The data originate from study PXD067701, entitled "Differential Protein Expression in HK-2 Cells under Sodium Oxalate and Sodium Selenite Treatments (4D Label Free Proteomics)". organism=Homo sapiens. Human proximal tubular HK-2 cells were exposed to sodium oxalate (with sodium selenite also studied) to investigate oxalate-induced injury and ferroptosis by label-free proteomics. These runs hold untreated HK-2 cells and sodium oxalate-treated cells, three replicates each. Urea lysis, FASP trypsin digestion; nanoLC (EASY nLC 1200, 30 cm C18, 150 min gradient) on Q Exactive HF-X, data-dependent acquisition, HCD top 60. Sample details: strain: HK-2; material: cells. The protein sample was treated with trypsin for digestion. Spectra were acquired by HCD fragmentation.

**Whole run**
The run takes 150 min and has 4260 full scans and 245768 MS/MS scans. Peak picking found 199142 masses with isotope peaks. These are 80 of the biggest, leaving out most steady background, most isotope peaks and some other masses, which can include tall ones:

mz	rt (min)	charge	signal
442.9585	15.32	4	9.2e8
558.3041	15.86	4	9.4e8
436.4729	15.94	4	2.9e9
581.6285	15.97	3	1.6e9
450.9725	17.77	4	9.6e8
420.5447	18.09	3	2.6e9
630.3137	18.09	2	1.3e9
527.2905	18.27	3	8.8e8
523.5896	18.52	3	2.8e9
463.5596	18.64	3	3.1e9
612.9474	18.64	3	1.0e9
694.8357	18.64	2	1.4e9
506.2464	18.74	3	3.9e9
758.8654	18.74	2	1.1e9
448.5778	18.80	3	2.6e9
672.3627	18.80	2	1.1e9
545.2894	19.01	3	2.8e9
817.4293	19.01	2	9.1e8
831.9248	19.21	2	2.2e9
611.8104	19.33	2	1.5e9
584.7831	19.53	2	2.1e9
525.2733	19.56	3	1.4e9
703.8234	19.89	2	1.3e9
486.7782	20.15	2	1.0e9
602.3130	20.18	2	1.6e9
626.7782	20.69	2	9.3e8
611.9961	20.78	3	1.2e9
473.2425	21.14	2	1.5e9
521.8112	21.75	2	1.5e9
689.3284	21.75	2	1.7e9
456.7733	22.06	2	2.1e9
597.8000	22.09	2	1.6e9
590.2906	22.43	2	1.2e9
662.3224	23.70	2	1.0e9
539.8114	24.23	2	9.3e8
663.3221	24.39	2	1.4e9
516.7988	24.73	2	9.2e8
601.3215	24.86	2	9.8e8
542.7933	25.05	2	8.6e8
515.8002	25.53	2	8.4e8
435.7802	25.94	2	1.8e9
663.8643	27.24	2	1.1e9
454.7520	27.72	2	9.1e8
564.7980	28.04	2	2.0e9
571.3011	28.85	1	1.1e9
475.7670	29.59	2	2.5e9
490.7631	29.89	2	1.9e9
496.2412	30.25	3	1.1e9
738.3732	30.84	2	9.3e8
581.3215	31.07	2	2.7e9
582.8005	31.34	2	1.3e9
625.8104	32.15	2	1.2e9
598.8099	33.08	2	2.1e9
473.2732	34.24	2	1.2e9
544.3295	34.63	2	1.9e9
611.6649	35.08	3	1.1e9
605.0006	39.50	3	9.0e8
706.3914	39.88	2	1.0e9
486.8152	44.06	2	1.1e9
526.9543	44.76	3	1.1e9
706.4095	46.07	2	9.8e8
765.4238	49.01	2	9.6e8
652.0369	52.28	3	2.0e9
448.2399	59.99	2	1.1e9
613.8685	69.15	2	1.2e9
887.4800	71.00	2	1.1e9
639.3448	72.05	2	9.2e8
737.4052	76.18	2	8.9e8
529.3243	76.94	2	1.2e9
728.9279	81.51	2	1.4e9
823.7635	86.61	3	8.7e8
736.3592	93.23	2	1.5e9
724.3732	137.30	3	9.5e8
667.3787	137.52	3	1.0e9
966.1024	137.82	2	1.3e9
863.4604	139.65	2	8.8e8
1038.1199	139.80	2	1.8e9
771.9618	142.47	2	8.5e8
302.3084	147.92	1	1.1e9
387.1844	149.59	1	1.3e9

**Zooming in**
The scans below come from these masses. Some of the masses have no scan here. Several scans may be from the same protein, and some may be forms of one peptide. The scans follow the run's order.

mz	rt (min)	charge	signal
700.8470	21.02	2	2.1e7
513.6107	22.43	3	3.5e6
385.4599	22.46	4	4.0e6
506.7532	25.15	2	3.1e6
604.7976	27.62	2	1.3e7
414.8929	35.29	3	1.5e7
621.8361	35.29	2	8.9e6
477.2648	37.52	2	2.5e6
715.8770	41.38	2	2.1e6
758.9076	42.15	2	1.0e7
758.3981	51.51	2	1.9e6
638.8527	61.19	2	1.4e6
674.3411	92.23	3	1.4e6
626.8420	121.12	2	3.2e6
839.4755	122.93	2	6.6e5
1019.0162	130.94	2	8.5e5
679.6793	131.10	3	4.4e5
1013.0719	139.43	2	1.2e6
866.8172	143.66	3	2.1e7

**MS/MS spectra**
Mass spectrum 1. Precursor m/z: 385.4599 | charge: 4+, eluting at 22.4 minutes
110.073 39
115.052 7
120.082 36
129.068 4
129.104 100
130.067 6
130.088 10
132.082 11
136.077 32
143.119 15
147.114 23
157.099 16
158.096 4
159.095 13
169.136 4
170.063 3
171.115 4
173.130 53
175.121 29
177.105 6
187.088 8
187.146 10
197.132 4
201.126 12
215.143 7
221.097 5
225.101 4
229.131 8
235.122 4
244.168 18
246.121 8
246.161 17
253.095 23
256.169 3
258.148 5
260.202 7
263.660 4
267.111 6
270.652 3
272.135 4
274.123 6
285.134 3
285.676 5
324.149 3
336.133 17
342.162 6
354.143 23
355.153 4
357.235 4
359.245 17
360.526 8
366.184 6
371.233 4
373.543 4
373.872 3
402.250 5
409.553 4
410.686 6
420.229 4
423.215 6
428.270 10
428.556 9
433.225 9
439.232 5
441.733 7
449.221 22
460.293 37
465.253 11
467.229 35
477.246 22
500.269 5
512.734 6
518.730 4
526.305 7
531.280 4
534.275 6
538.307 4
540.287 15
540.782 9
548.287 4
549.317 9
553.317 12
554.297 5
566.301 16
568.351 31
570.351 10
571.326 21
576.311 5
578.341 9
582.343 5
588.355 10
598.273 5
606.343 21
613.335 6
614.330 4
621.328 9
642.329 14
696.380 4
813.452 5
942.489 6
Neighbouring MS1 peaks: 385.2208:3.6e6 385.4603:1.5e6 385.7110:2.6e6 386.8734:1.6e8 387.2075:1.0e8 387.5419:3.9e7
Top hit: GVVGFHESLSHELK
ID confidence: 95%
Interpreted peaks:
110.073 → Imm-H
120.082 → Imm-F
129.104 → a2
130.088 → y1-NH3
147.114 → y1
157.099 → b2
256.169 → b3
260.202 → y2
263.660 → y4++
336.133 → int. HES-H2O
342.162 → int. GFH
354.143 → int. HES
360.526 → y9+++
371.233 → y3-H2O
409.553 → y10+++
428.556 → y11+++
467.229 → int. HESL
526.305 → y4
531.280 → y9-H2O++
540.287 → y9++
613.335 → y5
642.329 → y11++
813.452 → y7
942.489 → y8

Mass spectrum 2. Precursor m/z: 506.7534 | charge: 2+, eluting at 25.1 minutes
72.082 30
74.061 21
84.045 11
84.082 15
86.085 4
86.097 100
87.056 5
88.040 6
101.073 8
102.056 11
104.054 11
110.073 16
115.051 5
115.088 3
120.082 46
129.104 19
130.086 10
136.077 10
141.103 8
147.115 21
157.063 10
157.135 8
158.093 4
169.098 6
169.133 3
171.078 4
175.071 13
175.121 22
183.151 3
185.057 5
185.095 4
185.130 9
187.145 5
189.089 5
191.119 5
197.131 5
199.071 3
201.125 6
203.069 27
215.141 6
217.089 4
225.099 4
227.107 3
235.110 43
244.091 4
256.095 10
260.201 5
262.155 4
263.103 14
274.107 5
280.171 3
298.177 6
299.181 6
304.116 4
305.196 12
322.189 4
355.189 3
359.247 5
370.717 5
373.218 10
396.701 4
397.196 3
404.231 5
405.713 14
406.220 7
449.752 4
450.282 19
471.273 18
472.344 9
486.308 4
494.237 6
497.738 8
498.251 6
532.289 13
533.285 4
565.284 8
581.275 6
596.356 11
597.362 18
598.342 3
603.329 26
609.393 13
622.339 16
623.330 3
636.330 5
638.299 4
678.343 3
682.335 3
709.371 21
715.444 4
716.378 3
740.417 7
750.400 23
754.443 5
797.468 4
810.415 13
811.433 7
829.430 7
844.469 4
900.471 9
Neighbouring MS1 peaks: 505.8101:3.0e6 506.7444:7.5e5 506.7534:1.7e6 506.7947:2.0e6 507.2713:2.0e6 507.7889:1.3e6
Top hit: DFFAQQTR
ID confidence: 75%
Interpreted peaks:
74.061 → Imm-T
84.045 → Imm-Q-NH3
88.040 → a1
101.073 → Imm-Q
120.082 → Imm-F
158.093 → y1-NH3
175.121 → y1
235.110 → a2
263.103 → b2
404.231 → y3
532.289 → y4
603.329 → y5
750.400 → y6

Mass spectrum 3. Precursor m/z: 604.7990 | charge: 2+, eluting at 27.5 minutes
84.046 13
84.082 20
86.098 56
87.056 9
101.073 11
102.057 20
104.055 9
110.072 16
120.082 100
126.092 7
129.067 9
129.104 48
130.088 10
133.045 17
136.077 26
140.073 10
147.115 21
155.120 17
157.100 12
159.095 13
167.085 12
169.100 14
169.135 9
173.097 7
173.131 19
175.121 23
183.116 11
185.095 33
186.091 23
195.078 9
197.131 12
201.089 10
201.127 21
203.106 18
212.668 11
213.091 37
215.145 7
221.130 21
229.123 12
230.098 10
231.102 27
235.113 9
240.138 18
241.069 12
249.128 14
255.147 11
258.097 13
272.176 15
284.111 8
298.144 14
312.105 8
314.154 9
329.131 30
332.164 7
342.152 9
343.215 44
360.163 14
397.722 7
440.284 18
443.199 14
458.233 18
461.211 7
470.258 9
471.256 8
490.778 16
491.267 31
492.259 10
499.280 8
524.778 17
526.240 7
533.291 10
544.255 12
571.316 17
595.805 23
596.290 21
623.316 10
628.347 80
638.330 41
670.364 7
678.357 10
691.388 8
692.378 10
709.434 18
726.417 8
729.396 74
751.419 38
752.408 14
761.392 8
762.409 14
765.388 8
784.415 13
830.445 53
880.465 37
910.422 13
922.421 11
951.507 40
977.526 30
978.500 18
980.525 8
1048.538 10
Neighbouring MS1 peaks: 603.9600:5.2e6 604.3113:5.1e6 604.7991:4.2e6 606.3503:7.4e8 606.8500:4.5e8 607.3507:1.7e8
Top hit: C[+57.0215]PAELFTNTR
ID confidence: 99%
Interpreted peaks:
84.046 → Imm-E-H2O
86.098 → Imm-L/I
87.056 → Imm-N
102.057 → Imm-E
120.082 → Imm-F
133.045 → a1
175.121 → y1
230.098 → a2
258.097 → b2
298.144 → int. PAE
329.131 → b3
491.267 → y4
524.778 → y9++
596.290 → precursor-NH3++
638.330 → y5
751.419 → y6
880.465 → y7
951.507 → y8
1048.538 → y9

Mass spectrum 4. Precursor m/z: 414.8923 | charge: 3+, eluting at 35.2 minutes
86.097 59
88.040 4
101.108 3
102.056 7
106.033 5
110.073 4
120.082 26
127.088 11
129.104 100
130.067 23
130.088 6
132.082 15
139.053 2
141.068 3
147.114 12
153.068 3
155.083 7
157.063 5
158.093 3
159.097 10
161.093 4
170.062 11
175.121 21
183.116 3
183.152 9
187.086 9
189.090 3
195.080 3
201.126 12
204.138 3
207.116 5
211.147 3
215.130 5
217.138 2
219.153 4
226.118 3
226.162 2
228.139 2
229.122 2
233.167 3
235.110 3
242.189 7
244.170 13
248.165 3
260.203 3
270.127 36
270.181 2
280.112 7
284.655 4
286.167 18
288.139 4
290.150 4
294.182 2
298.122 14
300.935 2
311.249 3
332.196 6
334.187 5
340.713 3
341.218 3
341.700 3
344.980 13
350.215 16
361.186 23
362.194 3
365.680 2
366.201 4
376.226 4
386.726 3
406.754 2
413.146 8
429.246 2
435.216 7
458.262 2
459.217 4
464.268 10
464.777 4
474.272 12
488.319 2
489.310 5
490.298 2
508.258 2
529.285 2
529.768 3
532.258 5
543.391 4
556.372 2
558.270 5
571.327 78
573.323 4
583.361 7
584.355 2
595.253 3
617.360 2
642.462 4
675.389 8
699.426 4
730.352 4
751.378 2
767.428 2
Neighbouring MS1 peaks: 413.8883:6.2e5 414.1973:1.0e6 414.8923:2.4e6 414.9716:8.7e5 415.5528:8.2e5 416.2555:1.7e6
Top hit: EWDLKPIADR
ID confidence: 99%
Interpreted peaks:
86.097 → Imm-L/I
88.040 → Imm-D
101.108 → Imm-K
102.056 → a1
158.093 → y1-NH3
175.121 → y1
286.167 → y5++
288.139 → a2
290.150 → y2
298.122 → b2-H2O
341.700 → y6-NH3++
350.215 → y6++
361.186 → y3
406.754 → y7++
413.146 → b3-H2O
464.268 → y8++
474.272 → y4
571.327 → y5
699.426 → y6
751.378 → b6-H2O

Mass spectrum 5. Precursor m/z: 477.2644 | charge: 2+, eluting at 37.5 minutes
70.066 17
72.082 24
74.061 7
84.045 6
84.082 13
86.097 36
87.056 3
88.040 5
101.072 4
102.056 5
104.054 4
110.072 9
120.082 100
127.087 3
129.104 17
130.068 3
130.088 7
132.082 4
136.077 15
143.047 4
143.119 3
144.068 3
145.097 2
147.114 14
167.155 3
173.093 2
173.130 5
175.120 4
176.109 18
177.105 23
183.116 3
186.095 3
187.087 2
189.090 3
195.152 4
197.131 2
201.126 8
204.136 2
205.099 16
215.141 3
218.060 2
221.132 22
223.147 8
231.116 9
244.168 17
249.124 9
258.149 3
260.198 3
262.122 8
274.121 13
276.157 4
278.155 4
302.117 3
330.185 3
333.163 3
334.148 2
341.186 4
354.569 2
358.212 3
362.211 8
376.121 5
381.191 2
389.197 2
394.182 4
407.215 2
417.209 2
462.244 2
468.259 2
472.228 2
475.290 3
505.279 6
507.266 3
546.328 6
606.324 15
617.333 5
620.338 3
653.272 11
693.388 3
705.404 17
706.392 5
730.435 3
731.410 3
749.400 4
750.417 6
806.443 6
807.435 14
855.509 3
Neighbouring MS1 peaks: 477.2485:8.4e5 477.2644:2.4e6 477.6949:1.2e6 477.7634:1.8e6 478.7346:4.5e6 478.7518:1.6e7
Top hit: FTVTFNPK
ID confidence: 99%
Interpreted peaks:
70.066 → Imm-P
72.082 → Imm-V
74.061 → Imm-T
84.082 → Imm-K-NH3
87.056 → Imm-N
120.082 → Imm-F
129.104 → y1-H2O
130.088 → y1-NH3
147.114 → y1
173.130 → int. TV-CO
201.126 → int. TV
221.132 → a2
231.116 → b2-H2O
244.168 → y2
249.124 → b2
262.122 → int. FN
330.185 → b3-H2O
341.186 → y3-NH3
358.212 → y3
468.259 → precursor-H2O++
505.279 → y4
606.324 → y5
705.404 → y6
806.443 → y7

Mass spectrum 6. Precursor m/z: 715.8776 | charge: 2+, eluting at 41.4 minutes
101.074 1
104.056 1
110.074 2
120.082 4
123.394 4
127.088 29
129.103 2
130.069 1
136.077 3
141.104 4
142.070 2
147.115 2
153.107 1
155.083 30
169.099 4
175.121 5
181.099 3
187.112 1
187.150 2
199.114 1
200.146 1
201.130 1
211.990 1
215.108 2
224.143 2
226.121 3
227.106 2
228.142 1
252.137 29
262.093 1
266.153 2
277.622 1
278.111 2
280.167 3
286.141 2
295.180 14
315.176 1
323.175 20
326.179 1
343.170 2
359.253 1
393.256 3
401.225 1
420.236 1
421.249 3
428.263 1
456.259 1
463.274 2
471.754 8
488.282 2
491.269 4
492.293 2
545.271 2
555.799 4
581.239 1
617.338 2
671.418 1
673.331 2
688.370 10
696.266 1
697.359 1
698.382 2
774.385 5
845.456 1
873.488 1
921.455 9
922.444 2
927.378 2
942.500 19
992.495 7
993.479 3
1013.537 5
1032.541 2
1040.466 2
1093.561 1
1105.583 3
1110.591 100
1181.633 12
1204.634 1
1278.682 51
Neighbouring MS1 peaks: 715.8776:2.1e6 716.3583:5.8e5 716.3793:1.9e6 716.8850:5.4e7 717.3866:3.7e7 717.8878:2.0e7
Top hit: EPVLAFTQGSPER
ID confidence: 90%
Interpreted peaks:
120.082 → Imm-F
175.121 → y1
199.114 → a2
227.106 → b2
326.179 → b3
401.225 → y3
421.249 → b4-H2O
492.293 → b5-H2O
545.271 → y5
673.331 → y6
774.385 → y7
921.455 → y8
992.495 → y9
1105.583 → y10
1204.634 → y11

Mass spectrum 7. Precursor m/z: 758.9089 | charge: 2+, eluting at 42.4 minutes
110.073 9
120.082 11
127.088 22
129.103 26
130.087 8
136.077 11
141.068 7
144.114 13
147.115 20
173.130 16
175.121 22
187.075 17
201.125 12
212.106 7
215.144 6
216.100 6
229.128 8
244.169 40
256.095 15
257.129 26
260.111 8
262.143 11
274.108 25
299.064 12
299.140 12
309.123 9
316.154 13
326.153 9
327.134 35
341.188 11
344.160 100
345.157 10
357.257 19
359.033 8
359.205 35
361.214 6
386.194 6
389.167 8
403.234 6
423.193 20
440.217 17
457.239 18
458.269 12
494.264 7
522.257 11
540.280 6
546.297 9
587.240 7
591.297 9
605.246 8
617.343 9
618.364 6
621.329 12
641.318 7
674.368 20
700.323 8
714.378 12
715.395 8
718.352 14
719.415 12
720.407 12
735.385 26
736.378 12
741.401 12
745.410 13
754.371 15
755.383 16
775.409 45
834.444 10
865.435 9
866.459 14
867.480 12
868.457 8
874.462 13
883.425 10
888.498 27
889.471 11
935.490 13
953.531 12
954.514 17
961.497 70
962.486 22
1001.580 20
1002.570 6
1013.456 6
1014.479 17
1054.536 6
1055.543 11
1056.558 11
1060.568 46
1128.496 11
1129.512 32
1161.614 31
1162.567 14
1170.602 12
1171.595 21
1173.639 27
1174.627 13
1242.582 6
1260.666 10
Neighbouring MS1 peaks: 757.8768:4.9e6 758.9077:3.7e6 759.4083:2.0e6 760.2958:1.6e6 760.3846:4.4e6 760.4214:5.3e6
Top hit: AGQVC[+57.0215]LITGAGSGLGR
ID confidence: 99%
Interpreted peaks:
175.121 → y1
229.128 → a3
257.129 → b3
546.297 → y6
617.343 → y7
674.368 → y8
714.378 → y15-H2O++
775.409 → y9
883.425 → b9-NH3
888.498 → y10
1001.580 → y11
1161.614 → y12
1260.666 → y13

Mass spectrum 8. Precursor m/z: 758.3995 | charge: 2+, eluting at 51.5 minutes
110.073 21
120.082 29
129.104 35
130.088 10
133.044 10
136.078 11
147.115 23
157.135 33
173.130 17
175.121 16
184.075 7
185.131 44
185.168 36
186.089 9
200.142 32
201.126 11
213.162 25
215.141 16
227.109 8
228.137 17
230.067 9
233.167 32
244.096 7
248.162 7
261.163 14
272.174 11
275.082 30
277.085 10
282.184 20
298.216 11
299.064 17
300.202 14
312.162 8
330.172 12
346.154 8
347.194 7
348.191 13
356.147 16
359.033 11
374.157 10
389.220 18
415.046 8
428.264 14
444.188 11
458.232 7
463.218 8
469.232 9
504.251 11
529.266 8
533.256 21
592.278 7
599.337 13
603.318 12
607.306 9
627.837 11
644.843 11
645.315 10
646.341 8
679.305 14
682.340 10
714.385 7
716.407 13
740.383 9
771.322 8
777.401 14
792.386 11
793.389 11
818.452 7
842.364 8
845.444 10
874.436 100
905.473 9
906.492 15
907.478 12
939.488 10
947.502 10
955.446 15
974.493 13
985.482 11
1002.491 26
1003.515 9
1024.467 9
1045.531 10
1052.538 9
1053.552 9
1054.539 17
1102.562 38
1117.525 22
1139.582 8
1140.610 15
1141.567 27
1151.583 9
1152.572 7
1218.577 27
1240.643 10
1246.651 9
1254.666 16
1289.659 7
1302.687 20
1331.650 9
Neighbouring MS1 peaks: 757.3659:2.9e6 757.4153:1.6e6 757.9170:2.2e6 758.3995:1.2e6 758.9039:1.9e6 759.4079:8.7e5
Top hit: AILTDQPMIC[+57.0215]TPR
ID confidence: 99%
Interpreted peaks:
133.044 → Imm-C(cam)
157.135 → a2
175.121 → y1
185.131 → b2
272.174 → y2
298.216 → b3
330.172 → int. LTD
458.232 → int. LTDQ
533.256 → y4
646.341 → y5
874.436 → y7
985.482 → y8-NH3
1002.491 → y8
1117.525 → y9
1218.577 → y10
1331.650 → y11
Apparently also in the isolation window: C[+57.0215]NVSFLLSEDGSGK (2+), giving y1 147.115, b2 275.082, y4 348.191, y5 463.218, y8 792.386, y9 905.473, y10 1052.538

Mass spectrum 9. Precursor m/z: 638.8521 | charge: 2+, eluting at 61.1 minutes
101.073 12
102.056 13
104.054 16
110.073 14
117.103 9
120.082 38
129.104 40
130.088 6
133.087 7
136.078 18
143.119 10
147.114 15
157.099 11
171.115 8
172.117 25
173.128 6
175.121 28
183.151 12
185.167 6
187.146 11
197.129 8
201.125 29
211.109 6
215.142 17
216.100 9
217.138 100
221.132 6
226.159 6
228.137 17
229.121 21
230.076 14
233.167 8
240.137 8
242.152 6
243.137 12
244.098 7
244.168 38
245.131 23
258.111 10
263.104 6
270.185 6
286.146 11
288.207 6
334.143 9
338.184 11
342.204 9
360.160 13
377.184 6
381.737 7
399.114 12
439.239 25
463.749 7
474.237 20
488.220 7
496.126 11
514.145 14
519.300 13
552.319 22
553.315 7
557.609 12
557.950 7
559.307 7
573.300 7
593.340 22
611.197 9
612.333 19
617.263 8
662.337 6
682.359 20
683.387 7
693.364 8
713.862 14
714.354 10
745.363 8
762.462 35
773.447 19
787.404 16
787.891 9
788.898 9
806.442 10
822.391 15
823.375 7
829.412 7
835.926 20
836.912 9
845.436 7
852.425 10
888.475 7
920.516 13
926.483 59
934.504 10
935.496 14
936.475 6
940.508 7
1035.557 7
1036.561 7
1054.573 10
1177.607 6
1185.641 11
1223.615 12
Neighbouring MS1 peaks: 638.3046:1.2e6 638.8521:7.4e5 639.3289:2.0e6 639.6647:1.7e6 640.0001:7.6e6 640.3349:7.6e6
Top hit: VGEAFTILSDPK
ID confidence: 90%
Interpreted peaks:
102.056 → Imm-E
120.082 → Imm-F
129.104 → a2
130.088 → y1-NH3
147.114 → y1
157.099 → b2
226.159 → y2-H2O
244.168 → y2
773.447 → y7
920.516 → y8

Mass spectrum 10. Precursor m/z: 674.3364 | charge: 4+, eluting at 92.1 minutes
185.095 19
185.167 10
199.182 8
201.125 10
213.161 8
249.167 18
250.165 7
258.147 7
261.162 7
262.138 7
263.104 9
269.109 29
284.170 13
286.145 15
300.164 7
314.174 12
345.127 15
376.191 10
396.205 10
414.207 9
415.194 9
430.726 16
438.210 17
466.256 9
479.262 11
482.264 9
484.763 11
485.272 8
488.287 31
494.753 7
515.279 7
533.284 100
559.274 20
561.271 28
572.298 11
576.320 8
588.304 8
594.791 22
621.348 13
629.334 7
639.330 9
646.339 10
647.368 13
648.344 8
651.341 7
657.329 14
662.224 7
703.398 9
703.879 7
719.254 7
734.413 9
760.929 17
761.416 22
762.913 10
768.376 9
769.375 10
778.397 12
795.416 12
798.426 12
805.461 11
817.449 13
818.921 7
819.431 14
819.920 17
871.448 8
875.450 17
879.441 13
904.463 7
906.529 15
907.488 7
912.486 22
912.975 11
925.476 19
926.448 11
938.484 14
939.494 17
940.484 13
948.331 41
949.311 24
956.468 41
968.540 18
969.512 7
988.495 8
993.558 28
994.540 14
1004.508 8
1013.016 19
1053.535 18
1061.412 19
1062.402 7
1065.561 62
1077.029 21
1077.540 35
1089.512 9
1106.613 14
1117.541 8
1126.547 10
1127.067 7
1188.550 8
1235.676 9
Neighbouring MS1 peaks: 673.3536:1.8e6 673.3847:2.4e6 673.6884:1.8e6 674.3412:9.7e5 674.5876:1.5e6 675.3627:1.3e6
Top hit: MHDYDGNN[+0.9840]LLDGLELSTAITHVHK
ID confidence: 65%
Runners-up: MHDYDGN[+0.9840]NLLDGLELSTAITHVHK [30%]
Too few site-determining ions to place the modification firmly.
Interpreted peaks (top candidate):
269.109 → b2
284.170 → y2
621.348 → y5
662.224 → b5
703.398 → y13++
719.254 → b6
805.461 → y7
817.449 → y15++
906.529 → y8
948.331 → b8
993.558 → y9
1061.412 → b9
1065.561 → y20-H2O++
1106.613 → y10
1235.676 → y11

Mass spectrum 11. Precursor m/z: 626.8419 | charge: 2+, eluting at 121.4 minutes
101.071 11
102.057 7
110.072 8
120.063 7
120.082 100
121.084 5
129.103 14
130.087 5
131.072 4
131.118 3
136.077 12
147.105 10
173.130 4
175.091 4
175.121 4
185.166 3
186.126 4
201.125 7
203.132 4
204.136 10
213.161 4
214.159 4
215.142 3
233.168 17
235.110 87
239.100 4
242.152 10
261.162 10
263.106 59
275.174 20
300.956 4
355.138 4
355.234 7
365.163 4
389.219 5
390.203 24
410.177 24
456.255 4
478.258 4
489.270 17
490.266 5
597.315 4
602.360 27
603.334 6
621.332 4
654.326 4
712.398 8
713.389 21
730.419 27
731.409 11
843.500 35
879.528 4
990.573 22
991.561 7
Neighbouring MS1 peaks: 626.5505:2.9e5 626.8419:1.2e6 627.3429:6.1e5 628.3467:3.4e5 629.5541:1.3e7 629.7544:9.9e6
Top hit: DFFLQLVDAGK
ID confidence: 99%
Interpreted peaks:
101.071 → Imm-Q
120.082 → Imm-F
121.084 → Imm-F isotope
129.103 → y1-H2O
130.087 → y1-NH3
185.166 → int. LV-CO
186.126 → y2-H2O
204.136 → y2
213.161 → int. LV
214.159 → int. LQ-CO
233.168 → int. FL-CO
235.110 → a2
242.152 → int. LQ
261.162 → int. FL
263.106 → b2
275.174 → y3
390.203 → y4
410.177 → b3
489.270 → y5
602.360 → y6
712.398 → y7-H2O
713.389 → y7-NH3
730.419 → y7
843.500 → y8
990.573 → y9

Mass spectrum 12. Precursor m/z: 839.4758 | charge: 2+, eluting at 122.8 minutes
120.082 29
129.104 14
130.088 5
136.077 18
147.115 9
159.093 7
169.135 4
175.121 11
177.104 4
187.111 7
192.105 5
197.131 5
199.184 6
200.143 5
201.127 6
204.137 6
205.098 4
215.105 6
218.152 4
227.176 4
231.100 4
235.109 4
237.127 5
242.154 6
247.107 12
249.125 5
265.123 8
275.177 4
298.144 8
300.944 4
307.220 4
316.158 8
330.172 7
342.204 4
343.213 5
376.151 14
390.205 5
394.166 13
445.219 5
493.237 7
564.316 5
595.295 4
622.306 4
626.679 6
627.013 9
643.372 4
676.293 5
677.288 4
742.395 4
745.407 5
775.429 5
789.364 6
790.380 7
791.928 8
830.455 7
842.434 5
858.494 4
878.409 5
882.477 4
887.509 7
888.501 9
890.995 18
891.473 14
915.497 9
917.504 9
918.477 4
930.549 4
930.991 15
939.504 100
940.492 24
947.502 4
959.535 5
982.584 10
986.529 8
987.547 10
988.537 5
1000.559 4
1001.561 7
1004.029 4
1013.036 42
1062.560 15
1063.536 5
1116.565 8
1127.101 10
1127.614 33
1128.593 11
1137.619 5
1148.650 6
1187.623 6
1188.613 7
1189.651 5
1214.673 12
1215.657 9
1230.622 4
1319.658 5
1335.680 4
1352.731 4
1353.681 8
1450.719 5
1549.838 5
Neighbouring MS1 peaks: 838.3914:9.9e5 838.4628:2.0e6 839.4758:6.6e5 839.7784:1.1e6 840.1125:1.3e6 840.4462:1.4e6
Relative to scan 11, the neutral mass is about 425.27 Da heavier. Shared peaks include scan 11's y2, y3 and y4.
Top hit: KPVTDFFLQLVDAGK
ID confidence: 75%
Interpreted peaks:
120.082 → Imm-F
129.104 → y1-H2O
130.088 → y1-NH3
147.115 → y1
187.111 → y2-NH3
204.137 → y2
275.177 → y3
307.220 → b3-H2O
390.205 → y4
775.429 → y14++
830.455 → precursor-H2O++
1137.619 → y10
1189.651 → b10
1335.680 → y12-H2O
1549.838 → y14

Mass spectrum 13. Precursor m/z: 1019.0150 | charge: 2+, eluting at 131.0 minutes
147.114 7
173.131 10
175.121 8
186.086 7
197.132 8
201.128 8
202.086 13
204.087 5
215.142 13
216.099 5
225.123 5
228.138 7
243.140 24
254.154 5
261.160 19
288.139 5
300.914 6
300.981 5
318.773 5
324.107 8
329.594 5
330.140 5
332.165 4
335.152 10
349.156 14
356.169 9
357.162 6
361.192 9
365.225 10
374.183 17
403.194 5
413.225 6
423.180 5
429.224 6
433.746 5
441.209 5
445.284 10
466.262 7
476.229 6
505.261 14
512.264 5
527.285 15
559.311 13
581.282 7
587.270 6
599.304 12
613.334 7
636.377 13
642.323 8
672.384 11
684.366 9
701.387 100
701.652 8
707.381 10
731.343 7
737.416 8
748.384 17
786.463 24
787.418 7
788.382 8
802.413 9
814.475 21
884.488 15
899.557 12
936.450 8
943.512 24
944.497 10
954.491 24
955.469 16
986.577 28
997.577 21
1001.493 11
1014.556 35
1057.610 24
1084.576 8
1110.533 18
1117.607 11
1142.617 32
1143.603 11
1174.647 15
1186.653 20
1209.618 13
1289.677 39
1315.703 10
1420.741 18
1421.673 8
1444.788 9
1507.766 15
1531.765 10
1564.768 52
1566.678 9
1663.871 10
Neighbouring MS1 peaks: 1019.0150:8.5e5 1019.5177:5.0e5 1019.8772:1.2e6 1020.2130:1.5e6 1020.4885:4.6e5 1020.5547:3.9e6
Top hit: EIMVGSMFQAEIPVGIC[+57.0215]R
ID confidence: 99%
Interpreted peaks:
175.121 → y1
215.142 → a2
225.123 → b2-H2O
243.140 → b2
254.154 → int. PVG
288.139 → int. MVG
335.152 → y2
356.169 → b3-H2O
374.183 → b3
505.261 → y4
512.264 → b5-H2O
599.304 → b6-H2O
684.366 → y6-NH3
701.387 → y6
814.475 → y7
943.512 → y8
954.491 → y17++
1014.556 → y9
1142.617 → y10
1289.677 → y11
1420.741 → y12
1507.766 → y13
1564.768 → y14
1663.871 → y15
Apparently also in the isolation window: TVPPAVTGITFLSGGQSEEEASINLNAINK (3+), giving y1 147.114, y2 261.160, y4 445.284, y9 986.577, y10 1057.610, y11 1186.653, y12 1315.703

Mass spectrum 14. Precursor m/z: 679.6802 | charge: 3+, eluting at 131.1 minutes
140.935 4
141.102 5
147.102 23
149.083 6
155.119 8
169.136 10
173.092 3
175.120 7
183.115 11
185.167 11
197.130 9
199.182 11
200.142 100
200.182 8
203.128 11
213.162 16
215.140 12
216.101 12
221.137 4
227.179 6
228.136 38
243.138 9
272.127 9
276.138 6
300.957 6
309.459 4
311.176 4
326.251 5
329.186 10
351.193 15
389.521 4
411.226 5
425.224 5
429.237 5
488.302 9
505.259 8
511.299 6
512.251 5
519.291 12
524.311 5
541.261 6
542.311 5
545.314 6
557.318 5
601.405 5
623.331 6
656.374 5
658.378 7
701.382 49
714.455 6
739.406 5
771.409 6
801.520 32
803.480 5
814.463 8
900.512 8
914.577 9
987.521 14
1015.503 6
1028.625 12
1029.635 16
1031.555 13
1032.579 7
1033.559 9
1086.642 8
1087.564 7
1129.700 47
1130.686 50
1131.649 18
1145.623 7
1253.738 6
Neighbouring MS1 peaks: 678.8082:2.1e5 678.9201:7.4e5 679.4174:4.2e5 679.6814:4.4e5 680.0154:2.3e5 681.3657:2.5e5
The same neutral mass as scan 13, in a different charge state and at about the same time. Shared peaks include scan 13's b2, y1, y4, y6 and y7.
Top hit: EIMVGSMFQAEIPVGIC[+57.0215]R
ID confidence: 90%
Interpreted peaks:
175.120 → y1
215.140 → a2
243.138 → b2
351.193 → y6++
505.259 → y4
512.251 → b5-H2O
701.382 → y6
814.463 → y7

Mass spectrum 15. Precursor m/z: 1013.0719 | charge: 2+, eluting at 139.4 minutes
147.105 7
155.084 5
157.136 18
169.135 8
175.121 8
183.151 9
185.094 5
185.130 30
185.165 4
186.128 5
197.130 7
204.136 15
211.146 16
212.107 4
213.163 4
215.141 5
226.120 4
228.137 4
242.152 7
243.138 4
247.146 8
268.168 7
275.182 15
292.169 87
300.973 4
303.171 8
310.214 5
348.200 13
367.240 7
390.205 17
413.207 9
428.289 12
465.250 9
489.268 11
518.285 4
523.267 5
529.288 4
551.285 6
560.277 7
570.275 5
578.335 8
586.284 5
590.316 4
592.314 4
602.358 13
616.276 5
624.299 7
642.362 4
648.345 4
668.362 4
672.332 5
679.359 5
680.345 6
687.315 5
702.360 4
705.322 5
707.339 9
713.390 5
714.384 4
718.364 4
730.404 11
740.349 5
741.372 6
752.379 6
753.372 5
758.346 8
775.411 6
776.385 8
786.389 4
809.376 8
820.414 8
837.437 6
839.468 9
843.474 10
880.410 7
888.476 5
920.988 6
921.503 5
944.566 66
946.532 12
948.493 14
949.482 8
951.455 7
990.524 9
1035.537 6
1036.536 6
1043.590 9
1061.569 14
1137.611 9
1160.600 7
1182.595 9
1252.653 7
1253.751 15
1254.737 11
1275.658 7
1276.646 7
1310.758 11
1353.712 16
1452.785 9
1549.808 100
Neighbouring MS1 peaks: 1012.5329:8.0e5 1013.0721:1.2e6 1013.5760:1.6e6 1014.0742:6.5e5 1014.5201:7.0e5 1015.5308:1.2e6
Compared with scan 11, the neutral mass is about 772.46 Da heavier. The peaks in common include that scan's y2, y4, y5, y6 and y7.
Top hit: AIYKPVTDFFLQLVDAGK
ID confidence: 99%
Interpreted peaks:
157.136 → a2
185.130 → b2
204.136 → y2
390.205 → y4
489.268 → y5
518.285 → b9++
602.358 → y6
648.345 → b11++
668.362 → y12-H2O++
707.339 → int. PVTDFF
713.390 → y7-NH3
718.364 → y13-NH3++
730.404 → y7
775.411 → y14++
839.468 → y15++
888.476 → b8
920.988 → y16++
1035.537 → b9
1036.536 → b9 isotope
1137.611 → y10
1252.653 → y11
1353.712 → y12
1452.785 → y13
1549.808 → y14

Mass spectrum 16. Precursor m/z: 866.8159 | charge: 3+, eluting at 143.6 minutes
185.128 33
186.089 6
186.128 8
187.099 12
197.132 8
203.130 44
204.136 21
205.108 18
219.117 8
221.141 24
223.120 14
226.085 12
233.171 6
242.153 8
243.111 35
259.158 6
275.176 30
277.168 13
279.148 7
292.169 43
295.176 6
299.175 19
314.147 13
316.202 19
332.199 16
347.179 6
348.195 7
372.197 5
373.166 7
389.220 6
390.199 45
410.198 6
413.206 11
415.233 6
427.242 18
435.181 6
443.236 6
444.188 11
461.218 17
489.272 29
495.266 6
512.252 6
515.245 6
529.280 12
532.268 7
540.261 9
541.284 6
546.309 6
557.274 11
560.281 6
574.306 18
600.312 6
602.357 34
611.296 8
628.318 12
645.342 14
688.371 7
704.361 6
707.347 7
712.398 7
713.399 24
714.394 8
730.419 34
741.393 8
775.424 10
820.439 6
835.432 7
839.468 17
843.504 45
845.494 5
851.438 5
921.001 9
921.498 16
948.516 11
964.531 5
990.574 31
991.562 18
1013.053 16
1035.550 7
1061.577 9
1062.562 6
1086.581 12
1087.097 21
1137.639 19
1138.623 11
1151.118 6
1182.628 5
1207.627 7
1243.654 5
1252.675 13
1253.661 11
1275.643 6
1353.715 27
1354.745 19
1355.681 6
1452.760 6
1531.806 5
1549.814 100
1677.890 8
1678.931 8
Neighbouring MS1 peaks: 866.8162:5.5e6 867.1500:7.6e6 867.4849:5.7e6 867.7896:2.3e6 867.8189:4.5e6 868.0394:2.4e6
Against scan 15, this peptide measures about 573.30 Da heavier. Shared peaks include that scan's y7, y11, y12, y13, y14, y14++, y15++ and y16++.
Top hit: LANQFAIYKPVTDFFLQLVDAGK
ID confidence: 99%
Interpreted peaks:
185.128 → b2
186.089 → int. AN
186.128 → y2-H2O
197.132 → int. PV
204.136 → y2
219.117 → int. FA
242.153 → int. LQ
243.111 → int. NQ
275.176 → y3
292.169 → int. YK
299.175 → b3
314.147 → int. ANQ
332.199 → int. FAI
348.195 → int. AIY
372.197 → y4-H2O
373.166 → y4-NH3
389.220 → int. YKP
390.199 → y4
410.198 → b4-NH3
413.206 → int. PVTD
427.242 → b4
461.218 → int. ANQF
489.272 → y5
495.266 → int. FAIY
546.309 → a5
557.274 → b5-NH3
560.281 → int. PVTDF
574.306 → b5
602.357 → y6
628.318 → b6-NH3
645.342 → b6
707.347 → int. PVTDFF
712.398 → y7-H2O
713.399 → y7-NH3
730.419 → y7
741.393 → b7-NH3
775.424 → y14++
839.468 → y15++
843.504 → y8
921.001 → y16++
921.498 → b8
990.574 → y9
1013.053 → y18++
1086.581 → y19++
1137.639 → y10
1207.627 → y21++
1252.675 → y11
1353.715 → y12
1452.760 → y13
1531.806 → y14-H2O
1549.814 → y14

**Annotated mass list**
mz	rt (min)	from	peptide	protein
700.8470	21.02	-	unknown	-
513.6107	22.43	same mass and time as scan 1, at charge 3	GVVGFHESLSHELK	RDH10
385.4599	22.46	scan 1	GVVGFHESLSHELK	RDH10
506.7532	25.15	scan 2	DFFAQQTR (uncertain)	MIER1, if the peptide is right
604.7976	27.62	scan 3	C[+57.0215]PAELFTNTR	LUC7L3
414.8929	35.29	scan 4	EWDLKPIADR	ALDH4A1
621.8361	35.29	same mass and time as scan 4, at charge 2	EWDLKPIADR	ALDH4A1
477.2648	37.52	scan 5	FTVTFNPK	METAP2
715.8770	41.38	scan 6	EPVLAFTQGSPER	ALDH4A1
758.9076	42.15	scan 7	AGQVC[+57.0215]LITGAGSGLGR	RDH10
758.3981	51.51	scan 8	AILTDQPMIC[+57.0215]TPR	RDH10
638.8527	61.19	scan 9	VGEAFTILSDPK	DNAJC7
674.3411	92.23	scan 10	MHDYDGNN[+0.9840]LLDGLELSTAITHVHK (site uncertain)	MCFD2
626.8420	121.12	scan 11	DFFLQLVDAGK	LRPPRC
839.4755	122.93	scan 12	KPVTDFFLQLVDAGK (uncertain)	LRPPRC, if the peptide is right
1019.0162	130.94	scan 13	EIMVGSMFQAEIPVGIC[+57.0215]R	MIER1
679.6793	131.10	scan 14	EIMVGSMFQAEIPVGIC[+57.0215]R	MIER1
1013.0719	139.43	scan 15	AIYKPVTDFFLQLVDAGK	LRPPRC
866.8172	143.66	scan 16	LANQFAIYKPVTDFFLQLVDAGK	LRPPRC

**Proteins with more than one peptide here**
- Scans 1, 7 and 8: 3 peptides of Retinol dehydrogenase 10 (RDH10, Q8IZV5). These scans cover residues 35-50, 216-229 and 279-291 of its 341 residues.
- Scans 4 and 6: 2 peptides of Delta-1-pyrroline-5-carboxylate dehydrogenase, mitochondrial (ALDH4A1, P30038). These scans cover residues 35-47 and 115-124 of its 563 residues.
- Scans 11, 15 and 16: 3 peptides of Leucine-rich PPR motif-containing protein, mitochondrial (LRPPRC, P42704). These scans cover residues 1244-1266 of its 1394 residues. Scan 12 may belong here too.